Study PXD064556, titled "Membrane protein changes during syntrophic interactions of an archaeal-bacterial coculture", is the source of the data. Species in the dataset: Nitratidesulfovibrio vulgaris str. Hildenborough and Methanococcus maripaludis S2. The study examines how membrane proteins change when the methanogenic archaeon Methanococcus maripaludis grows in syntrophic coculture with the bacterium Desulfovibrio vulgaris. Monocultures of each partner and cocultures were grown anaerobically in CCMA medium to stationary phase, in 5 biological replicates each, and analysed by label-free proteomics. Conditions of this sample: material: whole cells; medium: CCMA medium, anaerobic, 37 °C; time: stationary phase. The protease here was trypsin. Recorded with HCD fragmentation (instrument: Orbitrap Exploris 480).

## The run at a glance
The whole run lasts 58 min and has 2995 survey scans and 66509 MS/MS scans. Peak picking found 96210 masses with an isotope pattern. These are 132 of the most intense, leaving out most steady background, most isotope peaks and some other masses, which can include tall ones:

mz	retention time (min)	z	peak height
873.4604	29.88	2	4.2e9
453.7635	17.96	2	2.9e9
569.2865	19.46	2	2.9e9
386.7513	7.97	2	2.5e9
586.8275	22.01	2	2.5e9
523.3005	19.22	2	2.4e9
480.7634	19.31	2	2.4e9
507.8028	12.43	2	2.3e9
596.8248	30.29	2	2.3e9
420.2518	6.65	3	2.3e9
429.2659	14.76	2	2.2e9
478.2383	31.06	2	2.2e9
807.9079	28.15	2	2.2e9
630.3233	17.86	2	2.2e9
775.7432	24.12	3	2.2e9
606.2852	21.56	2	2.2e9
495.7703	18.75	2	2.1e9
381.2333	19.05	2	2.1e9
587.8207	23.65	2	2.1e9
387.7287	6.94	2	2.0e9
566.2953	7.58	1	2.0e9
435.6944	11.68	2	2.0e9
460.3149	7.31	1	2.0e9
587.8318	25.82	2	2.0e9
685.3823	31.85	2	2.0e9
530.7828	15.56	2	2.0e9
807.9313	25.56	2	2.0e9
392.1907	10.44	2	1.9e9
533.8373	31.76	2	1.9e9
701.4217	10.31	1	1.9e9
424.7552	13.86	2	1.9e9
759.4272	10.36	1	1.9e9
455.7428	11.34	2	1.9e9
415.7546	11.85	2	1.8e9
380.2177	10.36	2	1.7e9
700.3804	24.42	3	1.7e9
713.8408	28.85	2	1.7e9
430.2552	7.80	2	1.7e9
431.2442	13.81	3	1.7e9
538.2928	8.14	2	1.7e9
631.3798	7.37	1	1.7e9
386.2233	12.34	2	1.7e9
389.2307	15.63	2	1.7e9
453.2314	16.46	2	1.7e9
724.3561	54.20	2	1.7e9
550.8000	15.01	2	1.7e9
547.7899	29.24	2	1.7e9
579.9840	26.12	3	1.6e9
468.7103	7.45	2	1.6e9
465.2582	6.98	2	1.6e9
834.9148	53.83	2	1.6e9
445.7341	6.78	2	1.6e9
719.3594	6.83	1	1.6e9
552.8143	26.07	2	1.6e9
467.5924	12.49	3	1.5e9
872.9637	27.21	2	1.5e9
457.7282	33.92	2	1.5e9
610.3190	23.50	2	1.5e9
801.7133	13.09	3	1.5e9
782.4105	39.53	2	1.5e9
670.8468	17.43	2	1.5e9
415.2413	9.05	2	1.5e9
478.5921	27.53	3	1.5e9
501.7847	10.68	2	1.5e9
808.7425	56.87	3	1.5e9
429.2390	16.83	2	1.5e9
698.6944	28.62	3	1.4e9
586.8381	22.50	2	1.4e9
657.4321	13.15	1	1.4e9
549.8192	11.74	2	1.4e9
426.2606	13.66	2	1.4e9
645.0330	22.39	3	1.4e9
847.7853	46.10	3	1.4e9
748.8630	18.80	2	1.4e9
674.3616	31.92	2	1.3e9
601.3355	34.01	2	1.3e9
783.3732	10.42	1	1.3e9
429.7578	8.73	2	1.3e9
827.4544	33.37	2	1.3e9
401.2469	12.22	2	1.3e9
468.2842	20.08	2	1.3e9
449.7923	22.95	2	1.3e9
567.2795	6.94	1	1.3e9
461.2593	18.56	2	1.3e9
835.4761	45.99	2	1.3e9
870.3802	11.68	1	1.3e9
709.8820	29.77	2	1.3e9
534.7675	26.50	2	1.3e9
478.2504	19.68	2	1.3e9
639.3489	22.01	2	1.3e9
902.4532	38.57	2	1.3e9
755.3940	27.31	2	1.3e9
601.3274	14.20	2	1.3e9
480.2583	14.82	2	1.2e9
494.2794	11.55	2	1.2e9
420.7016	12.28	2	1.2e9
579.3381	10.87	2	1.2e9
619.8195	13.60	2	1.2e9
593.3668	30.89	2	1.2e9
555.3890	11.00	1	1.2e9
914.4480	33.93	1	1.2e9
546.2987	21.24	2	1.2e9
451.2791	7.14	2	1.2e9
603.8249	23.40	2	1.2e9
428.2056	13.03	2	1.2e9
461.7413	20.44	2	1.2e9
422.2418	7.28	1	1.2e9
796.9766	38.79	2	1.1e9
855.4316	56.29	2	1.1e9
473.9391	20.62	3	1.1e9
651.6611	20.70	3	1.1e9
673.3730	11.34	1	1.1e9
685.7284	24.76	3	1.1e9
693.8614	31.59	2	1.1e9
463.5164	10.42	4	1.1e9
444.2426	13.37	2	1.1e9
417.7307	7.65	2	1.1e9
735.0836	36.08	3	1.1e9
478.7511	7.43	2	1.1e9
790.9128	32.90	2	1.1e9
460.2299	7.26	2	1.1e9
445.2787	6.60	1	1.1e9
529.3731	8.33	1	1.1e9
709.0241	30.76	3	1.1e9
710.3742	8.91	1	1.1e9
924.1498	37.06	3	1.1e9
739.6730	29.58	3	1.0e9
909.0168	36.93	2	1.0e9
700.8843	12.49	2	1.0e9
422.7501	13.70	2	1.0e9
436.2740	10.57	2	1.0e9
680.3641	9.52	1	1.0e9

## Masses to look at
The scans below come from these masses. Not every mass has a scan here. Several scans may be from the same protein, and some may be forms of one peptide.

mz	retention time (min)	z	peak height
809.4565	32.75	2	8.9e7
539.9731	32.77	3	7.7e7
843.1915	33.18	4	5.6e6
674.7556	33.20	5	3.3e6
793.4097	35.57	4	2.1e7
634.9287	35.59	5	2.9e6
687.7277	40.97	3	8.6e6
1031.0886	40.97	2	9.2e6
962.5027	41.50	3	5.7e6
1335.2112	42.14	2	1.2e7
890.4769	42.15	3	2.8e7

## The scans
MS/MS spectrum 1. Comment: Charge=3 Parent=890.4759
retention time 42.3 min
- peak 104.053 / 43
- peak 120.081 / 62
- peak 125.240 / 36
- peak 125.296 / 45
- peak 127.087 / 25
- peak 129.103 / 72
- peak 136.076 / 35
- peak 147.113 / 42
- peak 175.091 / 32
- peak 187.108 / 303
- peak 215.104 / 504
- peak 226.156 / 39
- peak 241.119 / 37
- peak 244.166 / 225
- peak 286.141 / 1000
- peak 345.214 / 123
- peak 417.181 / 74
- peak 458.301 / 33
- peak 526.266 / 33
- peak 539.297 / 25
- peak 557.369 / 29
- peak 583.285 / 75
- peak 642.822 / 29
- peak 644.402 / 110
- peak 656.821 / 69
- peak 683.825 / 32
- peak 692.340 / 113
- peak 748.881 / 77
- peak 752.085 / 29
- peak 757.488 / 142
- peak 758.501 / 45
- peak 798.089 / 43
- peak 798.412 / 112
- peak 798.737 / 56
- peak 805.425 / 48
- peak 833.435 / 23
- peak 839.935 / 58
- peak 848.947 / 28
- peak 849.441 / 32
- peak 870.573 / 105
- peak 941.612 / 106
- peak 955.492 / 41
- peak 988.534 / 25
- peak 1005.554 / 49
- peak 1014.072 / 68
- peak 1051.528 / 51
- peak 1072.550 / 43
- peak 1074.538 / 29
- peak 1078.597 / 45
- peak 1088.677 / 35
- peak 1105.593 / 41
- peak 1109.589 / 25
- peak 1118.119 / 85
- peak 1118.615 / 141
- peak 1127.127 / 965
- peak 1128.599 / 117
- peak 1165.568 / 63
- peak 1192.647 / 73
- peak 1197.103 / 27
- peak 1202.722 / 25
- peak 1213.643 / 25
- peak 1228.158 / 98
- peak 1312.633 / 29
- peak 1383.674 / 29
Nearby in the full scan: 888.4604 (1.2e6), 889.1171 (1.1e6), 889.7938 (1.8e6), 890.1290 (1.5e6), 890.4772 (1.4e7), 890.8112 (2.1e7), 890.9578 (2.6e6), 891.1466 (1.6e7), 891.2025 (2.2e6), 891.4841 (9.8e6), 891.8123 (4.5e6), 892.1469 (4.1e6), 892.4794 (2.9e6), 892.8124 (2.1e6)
Fragment ions: 104.053 -> Imm-M, 120.081 -> Imm-F, 129.103 -> y1-18, 147.113 -> y1, 187.108 -> a2, 215.104 -> b2, 226.156 -> y2-18, 244.166 -> y2, 286.141 -> b3, 345.214 -> y3, 417.181 -> b4, 458.301 -> y4, 539.297 -> PEGVR internal, 557.369 -> y5, 644.402 -> y6, 757.488 -> y7, 870.573 -> y8, 941.612 -> y9, 1005.554 -> y19-17(2+), 1014.072 -> y19(2+), 1078.597 -> y20(2+), 1088.677 -> y10, 1118.119 -> y21-18(2+), 1118.615 -> y21-17(2+), 1127.127 -> y21(2+), 1192.647 -> y22(2+), 1202.722 -> y11, 1213.643 -> b23(2+), 1228.158 -> y23(2+)
Rank 1: DVAMPEGVRPATNENFAILSVLTPK - 99%

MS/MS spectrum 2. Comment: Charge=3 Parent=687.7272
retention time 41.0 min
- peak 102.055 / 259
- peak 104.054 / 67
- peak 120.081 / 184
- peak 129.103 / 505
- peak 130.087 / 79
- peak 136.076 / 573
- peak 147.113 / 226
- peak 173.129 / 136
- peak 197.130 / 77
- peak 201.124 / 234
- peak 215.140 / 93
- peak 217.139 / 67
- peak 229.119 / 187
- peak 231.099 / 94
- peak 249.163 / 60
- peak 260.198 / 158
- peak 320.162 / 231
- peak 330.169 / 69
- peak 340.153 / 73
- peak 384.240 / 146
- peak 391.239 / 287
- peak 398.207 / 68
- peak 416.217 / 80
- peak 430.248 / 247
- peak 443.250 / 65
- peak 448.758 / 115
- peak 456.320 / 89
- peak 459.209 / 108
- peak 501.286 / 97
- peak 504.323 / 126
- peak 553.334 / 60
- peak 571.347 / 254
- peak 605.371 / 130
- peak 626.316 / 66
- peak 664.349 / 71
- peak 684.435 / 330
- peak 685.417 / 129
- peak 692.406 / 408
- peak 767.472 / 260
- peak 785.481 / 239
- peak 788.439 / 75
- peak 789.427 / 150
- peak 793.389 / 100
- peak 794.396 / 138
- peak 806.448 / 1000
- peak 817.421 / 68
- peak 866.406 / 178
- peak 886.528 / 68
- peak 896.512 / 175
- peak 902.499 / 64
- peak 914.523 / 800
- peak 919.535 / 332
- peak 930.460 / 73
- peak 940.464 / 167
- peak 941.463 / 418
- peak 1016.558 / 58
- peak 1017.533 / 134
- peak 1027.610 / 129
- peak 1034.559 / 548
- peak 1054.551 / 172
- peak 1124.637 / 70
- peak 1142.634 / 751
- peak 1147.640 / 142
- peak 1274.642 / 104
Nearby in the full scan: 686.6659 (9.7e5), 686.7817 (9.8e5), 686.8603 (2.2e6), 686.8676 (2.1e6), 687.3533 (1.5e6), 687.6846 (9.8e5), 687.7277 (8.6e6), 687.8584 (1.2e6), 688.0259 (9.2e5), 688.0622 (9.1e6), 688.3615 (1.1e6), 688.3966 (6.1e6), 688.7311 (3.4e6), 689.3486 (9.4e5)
Fragment ions: 102.055 -> Imm-E, 104.054 -> Imm-M, 129.103 -> y1-18, 130.087 -> y1-17, 147.113 -> y1, 197.130 -> IT-18 internal, 201.124 -> LD-28 internal, 215.140 -> IT internal, 229.119 -> LD internal, 231.099 -> TE internal, 260.198 -> y2, 330.169 -> TLD internal, 384.240 -> b7-18(2+), 391.239 -> y3, 416.217 -> INST internal, 443.250 -> ITLD internal, 448.758 -> b8-18(2+), 456.320 -> b4, 459.209 -> DLTE internal, 504.323 -> y4, 553.334 -> b5-18, 571.347 -> b5, 605.371 -> y5, 684.435 -> b6, 692.406 -> y6, 767.472 -> b7-18, 785.481 -> b7, 788.439 -> y7-18, 789.427 -> y7-17, 806.448 -> y7, 886.528 -> a8, 896.512 -> b8-18, 902.499 -> y8-17, 914.523 -> b8, 919.535 -> y8, 1016.558 -> y9-18, 1017.533 -> y9-17, 1027.610 -> b9, 1034.559 -> y9, 1142.634 -> b10, 1147.640 -> y10
Rank 1: KITLDLTELDINSTIMLK - 99%
Probably mixed in: VGYLFEYAPWK, 2+, precursor 686.86. Ions: 320.162 -> b3, 430.248 -> y3, 501.286 -> y4, 664.349 -> y5, 793.389 -> y6, 940.464 -> y7

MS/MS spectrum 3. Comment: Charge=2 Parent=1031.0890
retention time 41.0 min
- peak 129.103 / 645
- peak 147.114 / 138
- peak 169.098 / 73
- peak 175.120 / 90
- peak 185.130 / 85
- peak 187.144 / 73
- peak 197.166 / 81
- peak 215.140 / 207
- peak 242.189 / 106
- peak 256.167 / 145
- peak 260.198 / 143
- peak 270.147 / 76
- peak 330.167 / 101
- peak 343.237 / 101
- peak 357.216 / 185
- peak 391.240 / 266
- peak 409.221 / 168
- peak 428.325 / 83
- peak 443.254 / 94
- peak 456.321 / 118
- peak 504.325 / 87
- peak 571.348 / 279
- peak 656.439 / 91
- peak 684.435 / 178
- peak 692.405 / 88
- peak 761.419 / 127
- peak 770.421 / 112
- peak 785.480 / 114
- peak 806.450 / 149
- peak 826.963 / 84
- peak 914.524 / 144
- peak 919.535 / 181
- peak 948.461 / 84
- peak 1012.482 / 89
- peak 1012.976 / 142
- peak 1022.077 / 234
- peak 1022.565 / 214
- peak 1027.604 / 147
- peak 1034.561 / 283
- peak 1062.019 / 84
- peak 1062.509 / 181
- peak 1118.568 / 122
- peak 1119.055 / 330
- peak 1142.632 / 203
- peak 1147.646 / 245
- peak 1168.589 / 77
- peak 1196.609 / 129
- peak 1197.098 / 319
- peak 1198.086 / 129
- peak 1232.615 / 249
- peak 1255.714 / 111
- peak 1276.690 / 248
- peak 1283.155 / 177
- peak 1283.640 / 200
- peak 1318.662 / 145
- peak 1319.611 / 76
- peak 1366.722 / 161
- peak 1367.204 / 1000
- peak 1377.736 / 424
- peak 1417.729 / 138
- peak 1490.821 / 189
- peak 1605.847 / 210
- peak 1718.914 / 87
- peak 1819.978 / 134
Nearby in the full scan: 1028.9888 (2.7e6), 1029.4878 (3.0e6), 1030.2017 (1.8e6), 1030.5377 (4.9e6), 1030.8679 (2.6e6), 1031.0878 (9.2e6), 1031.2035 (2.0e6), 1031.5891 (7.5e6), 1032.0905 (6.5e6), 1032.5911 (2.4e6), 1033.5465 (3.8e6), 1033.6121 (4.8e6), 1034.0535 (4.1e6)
Same neutral mass as scan 2, at another charge and at about the same time. The peaks in common include scan 2's y2, y3, y4, y6, y7, y8, y9 and y10.
Fragment ions: 129.103 -> y1-18, 147.114 -> y1, 187.144 -> IT-28 internal, 215.140 -> IT internal, 242.189 -> b2, 260.198 -> y2, 330.167 -> TLD internal, 343.237 -> b3, 391.240 -> y3, 428.325 -> a4, 443.254 -> ITLD internal, 456.321 -> b4, 504.325 -> y4, 571.348 -> b5, 656.439 -> a6, 684.435 -> b6, 692.405 -> y6, 770.421 -> b14-18(2+), 785.480 -> b7, 806.450 -> y7, 826.963 -> b15-18(2+), 914.524 -> b8, 919.535 -> y8, 1022.077 -> precursor-18(2+), 1022.565 -> precursor-17(2+), 1027.604 -> b9, 1034.561 -> y9, 1142.632 -> b10, 1147.646 -> y10, 1255.714 -> b11, 1276.690 -> y11, 1377.736 -> y12, 1490.821 -> y13, 1605.847 -> y14, 1819.978 -> y16
Rank 1: KITLDLTELDINSTIMLK - 99%

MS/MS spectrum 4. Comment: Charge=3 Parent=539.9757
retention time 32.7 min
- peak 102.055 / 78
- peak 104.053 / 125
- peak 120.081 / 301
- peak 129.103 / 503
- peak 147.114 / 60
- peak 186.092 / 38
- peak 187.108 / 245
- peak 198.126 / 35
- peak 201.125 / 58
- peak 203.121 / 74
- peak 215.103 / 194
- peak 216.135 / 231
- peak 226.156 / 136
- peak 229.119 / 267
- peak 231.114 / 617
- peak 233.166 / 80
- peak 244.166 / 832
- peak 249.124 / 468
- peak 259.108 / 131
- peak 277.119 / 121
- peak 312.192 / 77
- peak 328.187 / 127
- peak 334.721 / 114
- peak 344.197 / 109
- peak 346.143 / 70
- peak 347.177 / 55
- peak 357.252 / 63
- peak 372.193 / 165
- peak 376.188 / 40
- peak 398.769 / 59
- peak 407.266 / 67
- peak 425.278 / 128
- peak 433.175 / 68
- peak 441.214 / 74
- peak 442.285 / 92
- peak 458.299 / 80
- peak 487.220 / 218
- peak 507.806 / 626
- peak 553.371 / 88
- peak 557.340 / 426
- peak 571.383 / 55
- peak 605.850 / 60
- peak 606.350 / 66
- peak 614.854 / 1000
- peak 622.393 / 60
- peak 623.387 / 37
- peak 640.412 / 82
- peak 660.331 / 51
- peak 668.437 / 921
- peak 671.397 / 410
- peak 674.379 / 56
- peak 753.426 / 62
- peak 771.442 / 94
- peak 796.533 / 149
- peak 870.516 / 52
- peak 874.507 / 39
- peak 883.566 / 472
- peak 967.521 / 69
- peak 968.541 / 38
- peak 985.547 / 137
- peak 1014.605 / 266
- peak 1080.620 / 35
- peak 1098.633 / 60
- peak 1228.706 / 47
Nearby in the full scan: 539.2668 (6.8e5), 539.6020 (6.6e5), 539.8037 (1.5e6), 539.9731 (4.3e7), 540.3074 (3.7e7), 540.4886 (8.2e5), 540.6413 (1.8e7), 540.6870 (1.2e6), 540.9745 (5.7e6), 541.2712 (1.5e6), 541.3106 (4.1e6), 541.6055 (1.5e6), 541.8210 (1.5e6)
Fragment ions: 102.055 -> a1, 104.053 -> Imm-M, 120.081 -> Imm-F, 129.103 -> y1-18, 147.114 -> y1, 187.108 -> DV-28 internal, 198.126 -> SK-18 internal, 201.125 -> ID-28 internal, 215.103 -> DV internal, 216.135 -> SK internal, 226.156 -> y2-18, 229.119 -> ID internal, 244.166 -> y2, 249.124 -> a2, 259.108 -> b2-18, 277.119 -> b2, 312.192 -> PLT internal, 328.187 -> IDV internal, 334.721 -> y6(2+), 346.143 -> DVM internal, 347.177 -> MSK internal, 357.252 -> y3, 372.193 -> b3-18, 376.188 -> FID internal, 398.769 -> y7(2+), 425.278 -> PLTL internal, 433.175 -> DVMS internal, 442.285 -> y8(2+), 458.299 -> y4, 487.220 -> b4-18, 507.806 -> y9(2+), 553.371 -> y5-18, 557.340 -> y10(2+), 571.383 -> y5, 605.850 -> y11-18(2+), 606.350 -> y11-18(2+) isotope, 614.854 -> y11(2+), 668.437 -> y6, 671.397 -> y12(2+), 796.533 -> y7, 883.566 -> y8, 1014.605 -> y9, 1228.706 -> y11
Rank 1: EFIDVMSKPLTLPK - 90%

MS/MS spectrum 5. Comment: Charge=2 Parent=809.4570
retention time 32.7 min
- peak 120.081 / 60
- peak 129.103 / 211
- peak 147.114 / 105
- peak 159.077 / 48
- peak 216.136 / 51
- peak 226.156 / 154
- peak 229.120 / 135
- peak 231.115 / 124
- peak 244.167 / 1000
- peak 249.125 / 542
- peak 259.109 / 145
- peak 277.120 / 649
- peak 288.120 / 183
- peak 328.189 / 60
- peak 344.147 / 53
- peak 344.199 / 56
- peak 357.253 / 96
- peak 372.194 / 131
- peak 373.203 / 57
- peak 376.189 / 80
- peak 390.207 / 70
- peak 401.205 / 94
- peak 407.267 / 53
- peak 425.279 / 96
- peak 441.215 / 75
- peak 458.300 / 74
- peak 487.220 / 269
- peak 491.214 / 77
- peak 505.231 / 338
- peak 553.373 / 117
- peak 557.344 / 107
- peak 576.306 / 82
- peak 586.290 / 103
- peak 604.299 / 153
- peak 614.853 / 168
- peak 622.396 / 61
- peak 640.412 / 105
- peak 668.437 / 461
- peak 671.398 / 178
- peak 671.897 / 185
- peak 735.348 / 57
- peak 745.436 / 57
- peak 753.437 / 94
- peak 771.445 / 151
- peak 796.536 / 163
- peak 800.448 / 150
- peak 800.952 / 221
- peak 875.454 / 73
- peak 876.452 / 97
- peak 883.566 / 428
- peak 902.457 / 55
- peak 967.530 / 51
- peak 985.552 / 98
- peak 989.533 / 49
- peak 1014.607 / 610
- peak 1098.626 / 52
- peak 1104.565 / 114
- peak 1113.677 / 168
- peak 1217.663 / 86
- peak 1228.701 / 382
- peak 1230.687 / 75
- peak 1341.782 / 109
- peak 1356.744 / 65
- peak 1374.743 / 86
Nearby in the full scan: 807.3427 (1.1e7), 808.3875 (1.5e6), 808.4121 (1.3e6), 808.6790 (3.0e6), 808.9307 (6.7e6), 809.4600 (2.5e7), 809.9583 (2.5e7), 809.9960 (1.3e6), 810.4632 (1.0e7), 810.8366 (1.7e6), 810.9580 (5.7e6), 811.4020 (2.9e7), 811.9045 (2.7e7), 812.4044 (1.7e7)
Same neutral mass as scan 4, in a different charge state and at about the same time. Shared peaks include that scan's y6, y7, y8, y9, y10(2+), y11, y11(2+) and y12(2+).
Fragment ions: 120.081 -> Imm-F, 129.103 -> y1-18, 147.114 -> y1, 216.136 -> SK internal, 226.156 -> y2-18, 229.120 -> ID internal, 244.167 -> y2, 249.125 -> a2, 259.109 -> b2-18, 277.120 -> b2, 328.189 -> IDV internal, 357.253 -> y3, 372.194 -> b3-18, 376.189 -> FID internal, 390.207 -> b3, 425.279 -> PLTL internal, 458.300 -> y4, 487.220 -> b4-18, 505.231 -> b4, 553.373 -> y5-18, 557.344 -> y10(2+), 576.306 -> a5, 586.290 -> b5-18, 604.299 -> b5, 614.853 -> y11(2+), 668.437 -> y6, 671.398 -> y12(2+), 671.897 -> y12(2+) isotope, 735.348 -> b6, 796.536 -> y7, 800.448 -> precursor-18(2+), 800.952 -> precursor-18(2+) isotope, 883.566 -> y8, 1014.607 -> y9, 1113.677 -> y10, 1228.701 -> y11, 1341.782 -> y12, 1356.744 -> b12-18, 1374.743 -> b12
Rank 1: EFIDVMSKPLTLPK - 99%

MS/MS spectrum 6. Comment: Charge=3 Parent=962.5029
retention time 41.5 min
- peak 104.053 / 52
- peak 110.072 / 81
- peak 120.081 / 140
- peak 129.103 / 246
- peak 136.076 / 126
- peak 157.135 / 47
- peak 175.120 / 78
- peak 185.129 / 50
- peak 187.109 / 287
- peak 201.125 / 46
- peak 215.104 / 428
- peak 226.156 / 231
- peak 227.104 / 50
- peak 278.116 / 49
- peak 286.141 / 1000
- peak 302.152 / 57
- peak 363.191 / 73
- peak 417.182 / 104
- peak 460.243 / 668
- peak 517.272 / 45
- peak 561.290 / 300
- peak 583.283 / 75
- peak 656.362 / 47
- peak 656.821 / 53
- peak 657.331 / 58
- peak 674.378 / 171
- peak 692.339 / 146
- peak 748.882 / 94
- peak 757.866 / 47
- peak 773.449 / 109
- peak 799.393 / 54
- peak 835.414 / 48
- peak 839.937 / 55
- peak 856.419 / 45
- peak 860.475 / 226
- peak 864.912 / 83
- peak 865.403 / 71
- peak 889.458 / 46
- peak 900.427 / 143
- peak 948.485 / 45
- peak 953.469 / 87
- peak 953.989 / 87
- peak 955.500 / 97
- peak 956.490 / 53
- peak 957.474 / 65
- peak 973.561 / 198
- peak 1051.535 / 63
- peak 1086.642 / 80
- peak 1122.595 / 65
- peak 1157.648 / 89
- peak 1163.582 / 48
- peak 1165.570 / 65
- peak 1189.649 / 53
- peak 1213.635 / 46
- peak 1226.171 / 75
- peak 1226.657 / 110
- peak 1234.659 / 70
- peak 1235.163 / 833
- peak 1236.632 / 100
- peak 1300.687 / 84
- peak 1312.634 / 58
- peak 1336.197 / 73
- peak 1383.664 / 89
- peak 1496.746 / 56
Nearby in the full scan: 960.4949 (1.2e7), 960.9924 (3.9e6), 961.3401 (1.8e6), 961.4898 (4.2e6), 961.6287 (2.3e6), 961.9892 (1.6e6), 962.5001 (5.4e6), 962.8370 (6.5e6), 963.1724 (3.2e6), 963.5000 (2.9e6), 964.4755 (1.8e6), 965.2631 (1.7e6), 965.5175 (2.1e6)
Compared with scan 1, this peptide measures about 216.08 Da heavier. Shared peaks include that scan's b2, b3, b4 and b23(2+). Moved by the same mass: scan 1's y1 to 363.191 (y3 here), y2 to 460.243 (y4 here), y3 to 561.290 (y5 here), y4 to 674.378 (y6 here), y5 to 773.449 (y7 here).
Fragment ions: 104.053 -> Imm-M, 120.081 -> Imm-F, 157.135 -> AI-28 internal, 185.129 -> AI internal, 187.109 -> a2, 201.125 -> LS internal, 215.104 -> b2, 226.156 -> PK internal, 227.104 -> PE internal, 286.141 -> b3, 302.152 -> VAM internal, 363.191 -> y3, 417.182 -> b4, 460.243 -> y4, 561.290 -> y5, 656.362 -> y6-18, 674.378 -> y6, 773.449 -> y7, 860.475 -> y8, 864.912 -> b16(2+), 900.427 -> b17(2+), 956.490 -> precursor-18(3+), 973.561 -> y9, 1086.642 -> y10, 1213.635 -> b23(2+), 1226.657 -> y23-17(2+), 1235.163 -> y23(2+), 1300.687 -> y24(2+), 1336.197 -> y25(2+)
Rank 1: DVAMPEGVRPATNENFAILSVLTPKSE - 90%

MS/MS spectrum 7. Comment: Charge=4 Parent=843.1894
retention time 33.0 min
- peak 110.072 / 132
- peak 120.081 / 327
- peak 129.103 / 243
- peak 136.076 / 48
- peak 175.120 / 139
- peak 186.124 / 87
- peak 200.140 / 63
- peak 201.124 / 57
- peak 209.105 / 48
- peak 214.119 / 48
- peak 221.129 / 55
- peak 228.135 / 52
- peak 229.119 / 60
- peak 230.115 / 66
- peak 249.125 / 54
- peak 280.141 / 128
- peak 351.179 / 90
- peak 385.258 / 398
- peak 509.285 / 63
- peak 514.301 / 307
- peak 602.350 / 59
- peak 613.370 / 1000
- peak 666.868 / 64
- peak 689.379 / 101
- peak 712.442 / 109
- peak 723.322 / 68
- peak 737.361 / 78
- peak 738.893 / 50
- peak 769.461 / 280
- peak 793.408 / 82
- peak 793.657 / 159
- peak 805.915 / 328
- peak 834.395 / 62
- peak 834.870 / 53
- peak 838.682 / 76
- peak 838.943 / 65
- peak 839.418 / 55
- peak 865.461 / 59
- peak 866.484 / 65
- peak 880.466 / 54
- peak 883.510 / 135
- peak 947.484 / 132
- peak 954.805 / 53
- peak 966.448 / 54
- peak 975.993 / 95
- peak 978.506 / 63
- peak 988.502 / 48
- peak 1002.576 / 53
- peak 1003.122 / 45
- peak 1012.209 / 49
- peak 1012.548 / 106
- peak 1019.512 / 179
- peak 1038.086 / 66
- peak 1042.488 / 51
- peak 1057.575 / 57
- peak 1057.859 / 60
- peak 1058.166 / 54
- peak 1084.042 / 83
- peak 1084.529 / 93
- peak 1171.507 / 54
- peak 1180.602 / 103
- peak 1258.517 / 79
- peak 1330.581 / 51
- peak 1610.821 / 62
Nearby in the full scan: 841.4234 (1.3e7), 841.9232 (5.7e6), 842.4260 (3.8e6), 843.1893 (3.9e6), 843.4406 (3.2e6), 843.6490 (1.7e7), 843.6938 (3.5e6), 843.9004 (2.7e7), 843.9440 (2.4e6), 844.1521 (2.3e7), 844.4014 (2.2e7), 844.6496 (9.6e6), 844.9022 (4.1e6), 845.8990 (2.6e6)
Fragment ions: 110.072 -> Imm-H, 120.081 -> Imm-F, 136.076 -> Imm-Y, 175.120 -> y1, 200.140 -> b2, 509.285 -> b5, 602.350 -> b11(2+), 666.868 -> b12(2+), 737.361 -> y6, 738.893 -> b14(2+), 793.408 -> y28(4+), 793.657 -> y28(4+) isotope, 805.915 -> y14(2+), 838.682 -> precursor-18(4+), 838.943 -> precursor-17(4+), 865.461 -> y7, 880.466 -> b16(2+), 947.484 -> y16(2+), 975.993 -> y17(2+), 1019.512 -> y18(2+), 1084.042 -> y19(2+), 1180.602 -> y10, 1610.821 -> y14
Rank 1: AKHATPKLDQLESGPWPSFVSDIKQEAAYR - 90%

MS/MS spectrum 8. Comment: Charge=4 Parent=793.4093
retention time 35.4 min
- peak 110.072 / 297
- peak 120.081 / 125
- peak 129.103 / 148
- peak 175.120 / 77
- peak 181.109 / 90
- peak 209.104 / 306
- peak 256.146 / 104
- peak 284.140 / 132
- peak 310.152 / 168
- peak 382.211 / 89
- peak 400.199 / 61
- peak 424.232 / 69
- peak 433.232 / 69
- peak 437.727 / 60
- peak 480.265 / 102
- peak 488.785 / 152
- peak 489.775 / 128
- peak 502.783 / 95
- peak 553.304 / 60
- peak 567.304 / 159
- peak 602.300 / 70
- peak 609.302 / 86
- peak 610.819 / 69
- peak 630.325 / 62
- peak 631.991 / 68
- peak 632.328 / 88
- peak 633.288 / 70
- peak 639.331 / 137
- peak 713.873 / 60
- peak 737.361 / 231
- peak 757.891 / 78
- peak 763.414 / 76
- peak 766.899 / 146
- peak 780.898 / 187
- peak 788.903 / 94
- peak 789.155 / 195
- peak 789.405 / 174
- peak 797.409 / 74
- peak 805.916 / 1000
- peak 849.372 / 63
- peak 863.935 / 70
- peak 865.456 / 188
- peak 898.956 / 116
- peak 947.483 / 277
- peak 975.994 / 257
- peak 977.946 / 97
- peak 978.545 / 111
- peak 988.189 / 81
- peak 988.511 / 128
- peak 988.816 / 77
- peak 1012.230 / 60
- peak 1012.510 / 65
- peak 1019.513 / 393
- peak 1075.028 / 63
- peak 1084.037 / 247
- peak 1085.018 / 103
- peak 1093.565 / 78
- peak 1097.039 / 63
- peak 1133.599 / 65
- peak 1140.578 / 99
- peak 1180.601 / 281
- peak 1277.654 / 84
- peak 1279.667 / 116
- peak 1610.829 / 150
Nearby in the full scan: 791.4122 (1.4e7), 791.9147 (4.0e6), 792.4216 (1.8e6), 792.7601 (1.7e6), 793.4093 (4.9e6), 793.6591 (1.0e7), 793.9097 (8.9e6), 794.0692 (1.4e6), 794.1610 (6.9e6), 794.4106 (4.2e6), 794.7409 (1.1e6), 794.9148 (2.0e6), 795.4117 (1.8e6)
Compared with scan 7, the neutral mass is about 199.12 Da lighter. The peaks in common include that scan's y7, y10, y14, y14(2+), y16(2+), y17(2+), y18(2+) and y19(2+). Shifted by that mass, divided by the ion's charge: scan 7's b11(2+) to 502.783 (b9(2+) here), b12(2+) to 567.304 (b10(2+) here), b14(2+) to 639.331 (b12(2+) here), b16(2+) to 780.898 (b14(2+) here).
Fragment ions: 110.072 -> Imm-H, 120.081 -> Imm-F, 175.120 -> y1, 181.109 -> a2, 209.104 -> b2, 256.146 -> PW-28 internal, 284.140 -> PW internal, 310.152 -> b3, 382.211 -> b7(2+), 433.232 -> y7(2+), 437.727 -> b8-17(2+), 489.775 -> y8(2+), 502.783 -> b9(2+), 567.304 -> b10(2+), 609.302 -> y5, 610.819 -> b11(2+), 630.325 -> b12-18(2+), 631.991 -> y16(3+), 632.328 -> y16(3+) isotope, 633.288 -> PSFVSD internal, 639.331 -> b12(2+), 713.873 -> y12(2+), 737.361 -> y6, 763.414 -> b7, 780.898 -> b14(2+), 788.903 -> precursor-18(4+), 789.155 -> precursor-17(4+), 789.405 -> precursor-17(4+) isotope, 797.409 -> y14-17(2+), 805.916 -> y14(2+), 863.935 -> b16-18(2+), 865.456 -> y7, 898.956 -> y15(2+), 947.483 -> y16(2+), 975.994 -> y17(2+), 978.545 -> y8, 1019.513 -> y18(2+), 1075.028 -> y19-18(2+), 1084.037 -> y19(2+), 1093.565 -> y9, 1097.039 -> b20(2+), 1133.599 -> b10, 1140.578 -> y20(2+), 1180.601 -> y10, 1277.654 -> b12, 1279.667 -> y11, 1610.829 -> y14
Rank 1: HATPKLDQLESGPWPSFVSDIKQEAAYR - 99%

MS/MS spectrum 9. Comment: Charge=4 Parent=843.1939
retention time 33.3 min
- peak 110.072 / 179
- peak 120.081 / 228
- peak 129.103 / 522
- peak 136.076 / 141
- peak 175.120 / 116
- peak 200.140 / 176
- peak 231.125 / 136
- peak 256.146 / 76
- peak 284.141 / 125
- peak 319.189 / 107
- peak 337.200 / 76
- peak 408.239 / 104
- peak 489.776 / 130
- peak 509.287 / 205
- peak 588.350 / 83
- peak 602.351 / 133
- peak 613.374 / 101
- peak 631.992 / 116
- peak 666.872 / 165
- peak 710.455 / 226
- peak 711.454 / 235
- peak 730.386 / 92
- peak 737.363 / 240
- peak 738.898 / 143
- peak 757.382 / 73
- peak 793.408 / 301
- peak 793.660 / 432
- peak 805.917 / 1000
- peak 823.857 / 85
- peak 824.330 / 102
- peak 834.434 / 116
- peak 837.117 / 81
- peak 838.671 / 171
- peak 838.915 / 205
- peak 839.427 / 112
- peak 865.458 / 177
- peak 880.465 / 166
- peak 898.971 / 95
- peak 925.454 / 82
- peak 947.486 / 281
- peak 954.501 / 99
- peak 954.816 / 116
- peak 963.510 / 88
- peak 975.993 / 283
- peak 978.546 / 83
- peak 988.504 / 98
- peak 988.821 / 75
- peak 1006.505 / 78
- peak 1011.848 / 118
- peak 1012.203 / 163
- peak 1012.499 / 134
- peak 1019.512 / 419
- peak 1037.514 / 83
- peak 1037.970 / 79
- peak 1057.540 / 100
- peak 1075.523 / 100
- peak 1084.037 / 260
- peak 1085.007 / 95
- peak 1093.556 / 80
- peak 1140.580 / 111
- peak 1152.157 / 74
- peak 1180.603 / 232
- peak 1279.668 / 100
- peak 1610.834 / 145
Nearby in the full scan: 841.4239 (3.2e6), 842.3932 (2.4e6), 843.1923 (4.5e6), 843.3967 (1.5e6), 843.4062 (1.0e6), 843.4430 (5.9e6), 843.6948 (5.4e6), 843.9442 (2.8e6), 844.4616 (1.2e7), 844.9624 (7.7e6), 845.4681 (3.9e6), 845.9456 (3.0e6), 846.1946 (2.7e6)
The same precursor as scan 7 and at about the same time. Shared peaks include scan 7's y10, y14, y14(2+), y16(2+), y17(2+), y18(2+), y19(2+) and y28(4+).
Fragment ions: 110.072 -> Imm-H, 120.081 -> Imm-F, 136.076 -> Imm-Y, 175.120 -> y1, 200.140 -> b2, 256.146 -> PW-28 internal, 284.141 -> PW internal, 319.189 -> b3-18, 337.200 -> b3, 408.239 -> b4, 489.776 -> y8(2+), 509.287 -> b5, 602.351 -> b11(2+), 631.992 -> y16(3+), 666.872 -> b12(2+), 730.386 -> b14-17(2+), 737.363 -> y6, 738.898 -> b14(2+), 757.382 -> y13(2+), 793.408 -> y28(4+), 793.660 -> y28(4+) isotope, 805.917 -> y14(2+), 865.458 -> y7, 880.465 -> b16(2+), 947.486 -> y16(2+), 954.501 -> y25(3+), 963.510 -> b18-18(2+), 975.993 -> y17(2+), 978.546 -> y8, 1011.848 -> y27(3+), 1019.512 -> y18(2+), 1057.540 -> y28(3+), 1075.523 -> y19-17(2+), 1084.037 -> y19(2+), 1140.580 -> y20(2+), 1180.603 -> y10, 1279.668 -> y11, 1610.834 -> y14
Rank 1: AKHATPKLDQLESGPWPSFVSDIKQEAAYR - 99%

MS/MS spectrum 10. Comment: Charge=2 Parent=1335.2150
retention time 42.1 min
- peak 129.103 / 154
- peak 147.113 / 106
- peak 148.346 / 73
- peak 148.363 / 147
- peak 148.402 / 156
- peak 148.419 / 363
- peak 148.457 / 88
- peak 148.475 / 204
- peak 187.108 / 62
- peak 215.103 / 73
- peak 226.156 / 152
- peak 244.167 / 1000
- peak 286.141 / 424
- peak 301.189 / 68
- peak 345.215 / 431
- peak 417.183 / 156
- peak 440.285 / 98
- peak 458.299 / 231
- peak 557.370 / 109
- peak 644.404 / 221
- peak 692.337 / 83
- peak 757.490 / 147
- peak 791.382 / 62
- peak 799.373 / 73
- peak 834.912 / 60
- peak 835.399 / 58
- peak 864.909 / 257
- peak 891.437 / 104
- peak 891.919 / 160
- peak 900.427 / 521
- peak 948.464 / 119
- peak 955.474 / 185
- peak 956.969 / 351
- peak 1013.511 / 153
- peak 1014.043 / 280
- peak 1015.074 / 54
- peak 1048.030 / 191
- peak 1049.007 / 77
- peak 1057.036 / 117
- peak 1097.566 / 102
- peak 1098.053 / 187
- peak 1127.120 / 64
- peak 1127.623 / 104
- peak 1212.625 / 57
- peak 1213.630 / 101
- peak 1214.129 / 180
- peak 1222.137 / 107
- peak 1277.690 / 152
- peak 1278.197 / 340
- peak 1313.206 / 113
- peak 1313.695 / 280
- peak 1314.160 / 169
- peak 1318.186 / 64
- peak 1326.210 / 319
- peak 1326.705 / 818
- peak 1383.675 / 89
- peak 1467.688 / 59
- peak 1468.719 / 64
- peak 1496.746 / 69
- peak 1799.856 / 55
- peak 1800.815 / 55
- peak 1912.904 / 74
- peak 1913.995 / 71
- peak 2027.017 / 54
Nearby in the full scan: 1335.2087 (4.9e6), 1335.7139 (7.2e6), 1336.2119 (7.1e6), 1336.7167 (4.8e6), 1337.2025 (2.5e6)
Same neutral mass as scan 1, in a different charge state and at about the same time. Shared peaks include scan 1's y1, y2, y3, y4, y5, y6, y7 and y21(2+).
Fragment ions: 129.103 -> y1-18, 147.113 -> y1, 187.108 -> a2, 215.103 -> b2, 226.156 -> y2-18, 244.167 -> y2, 286.141 -> b3, 345.215 -> y3, 417.183 -> b4, 440.285 -> y4-18, 458.299 -> y4, 557.370 -> y5, 644.404 -> y6, 757.490 -> y7, 791.382 -> b15(2+), 799.373 -> b8, 864.909 -> b16(2+), 891.919 -> b17-17(2+), 900.427 -> b17(2+), 948.464 -> b18-17(2+), 955.474 -> b9, 956.969 -> b18(2+), 1013.511 -> b19(2+), 1048.030 -> b20-18(2+), 1057.036 -> b20(2+), 1097.566 -> b21-18(2+), 1098.053 -> b21-17(2+), 1127.120 -> y21(2+), 1127.623 -> y21(2+) isotope, 1213.630 -> b23(2+), 1214.129 -> b23(2+) isotope, 1277.690 -> y24(2+), 1278.197 -> y24(2+) isotope, 1326.210 -> precursor-18(2+), 1326.705 -> precursor-17(2+), 1467.688 -> b14, 1799.856 -> b17, 1912.904 -> b18
Rank 1: DVAMPEGVRPATNENFAILSVLTPK - 99%

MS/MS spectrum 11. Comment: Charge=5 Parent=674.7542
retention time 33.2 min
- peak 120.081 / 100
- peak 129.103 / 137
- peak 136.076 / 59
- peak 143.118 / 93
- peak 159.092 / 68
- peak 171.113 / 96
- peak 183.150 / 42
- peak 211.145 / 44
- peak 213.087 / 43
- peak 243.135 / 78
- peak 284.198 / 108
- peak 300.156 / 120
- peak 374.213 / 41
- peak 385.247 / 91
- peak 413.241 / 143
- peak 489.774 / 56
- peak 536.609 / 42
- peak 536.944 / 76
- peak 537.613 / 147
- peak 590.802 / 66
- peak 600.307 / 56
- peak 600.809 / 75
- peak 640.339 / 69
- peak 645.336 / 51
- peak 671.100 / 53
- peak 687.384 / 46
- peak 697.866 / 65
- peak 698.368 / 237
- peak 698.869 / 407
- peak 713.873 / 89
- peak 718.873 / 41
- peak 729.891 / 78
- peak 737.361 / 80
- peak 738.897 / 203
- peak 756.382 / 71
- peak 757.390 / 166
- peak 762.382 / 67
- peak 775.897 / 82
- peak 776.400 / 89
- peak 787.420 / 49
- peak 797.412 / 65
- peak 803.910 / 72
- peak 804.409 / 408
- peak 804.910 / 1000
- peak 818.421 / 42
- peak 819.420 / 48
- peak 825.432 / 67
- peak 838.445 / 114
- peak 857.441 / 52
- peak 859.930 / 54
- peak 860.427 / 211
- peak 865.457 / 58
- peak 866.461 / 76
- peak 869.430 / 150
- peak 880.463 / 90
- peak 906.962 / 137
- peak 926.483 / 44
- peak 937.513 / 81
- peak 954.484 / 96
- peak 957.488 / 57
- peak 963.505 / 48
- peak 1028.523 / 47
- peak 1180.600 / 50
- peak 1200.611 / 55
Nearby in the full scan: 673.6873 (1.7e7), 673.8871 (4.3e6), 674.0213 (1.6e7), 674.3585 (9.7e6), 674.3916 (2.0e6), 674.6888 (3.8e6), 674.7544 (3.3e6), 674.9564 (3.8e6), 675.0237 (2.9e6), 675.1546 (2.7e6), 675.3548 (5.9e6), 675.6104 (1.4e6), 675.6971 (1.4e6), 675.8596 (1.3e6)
The same neutral mass as scan 7, in a different charge state and at about the same time. The peaks in common include scan 7's b14(2+), b16(2+), y6, y7 and y10.
Fragment ions: 120.081 -> Imm-F, 136.076 -> Imm-Y, 159.092 -> Imm-W, 489.774 -> y8(2+), 537.613 -> y14(3+), 590.802 -> y10(2+), 640.339 -> y11(2+), 713.873 -> y12(2+), 729.891 -> b14-18(2+), 737.361 -> y6, 738.897 -> b14(2+), 757.390 -> y13(2+), 787.420 -> b15(2+), 865.457 -> y7, 880.463 -> b16(2+), 954.484 -> y25(3+), 963.505 -> b18-18(2+), 1180.600 -> y10
Rank 1: AKHATPKLDQLESGPWPSFVSDIKQEAAYR - 90%
Probably mixed in: LGIEPDPVTAAHMAELAGAR, 3+, precursor 673.69. Ions: 171.113 -> b2, 284.198 -> b3, 374.213 -> y4, 413.241 -> b4, 687.384 -> y7, 818.421 -> y8

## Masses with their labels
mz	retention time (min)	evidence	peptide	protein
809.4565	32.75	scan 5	EFIDVMSKPLTLPK	rplY
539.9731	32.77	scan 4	EFIDVMSKPLTLPK	rplY
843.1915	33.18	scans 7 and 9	AKHATPKLDQLESGPWPSFVSDIKQEAAYR	dsvA
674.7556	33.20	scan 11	AKHATPKLDQLESGPWPSFVSDIKQEAAYR	dsvA
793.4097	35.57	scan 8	HATPKLDQLESGPWPSFVSDIKQEAAYR	dsvA
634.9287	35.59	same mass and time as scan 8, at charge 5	HATPKLDQLESGPWPSFVSDIKQEAAYR	dsvA
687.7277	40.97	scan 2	KITLDLTELDINSTIMLK	rplY
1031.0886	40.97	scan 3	KITLDLTELDINSTIMLK	rplY
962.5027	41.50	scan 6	DVAMPEGVRPATNENFAILSVLTPKSE	rplY
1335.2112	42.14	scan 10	DVAMPEGVRPATNENFAILSVLTPK	rplY
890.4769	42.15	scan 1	DVAMPEGVRPATNENFAILSVLTPK	rplY

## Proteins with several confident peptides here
- Scans 1, 2, 3, 4, 5, 6 and 10: 4 peptides of Large ribosomal subunit protein bL25 (rplY, Q72BR0, Nitratidesulfovibrio vulgaris). These scans cover residues 132-190 of its 190 residues.
- Scans 7, 8, 9 and 11: 2 peptides of Sulfite reductase, dissimilatory-type subunit alpha (dsvA, P45574, Nitratidesulfovibrio vulgaris). These scans cover residues 2-31 of its 437 residues.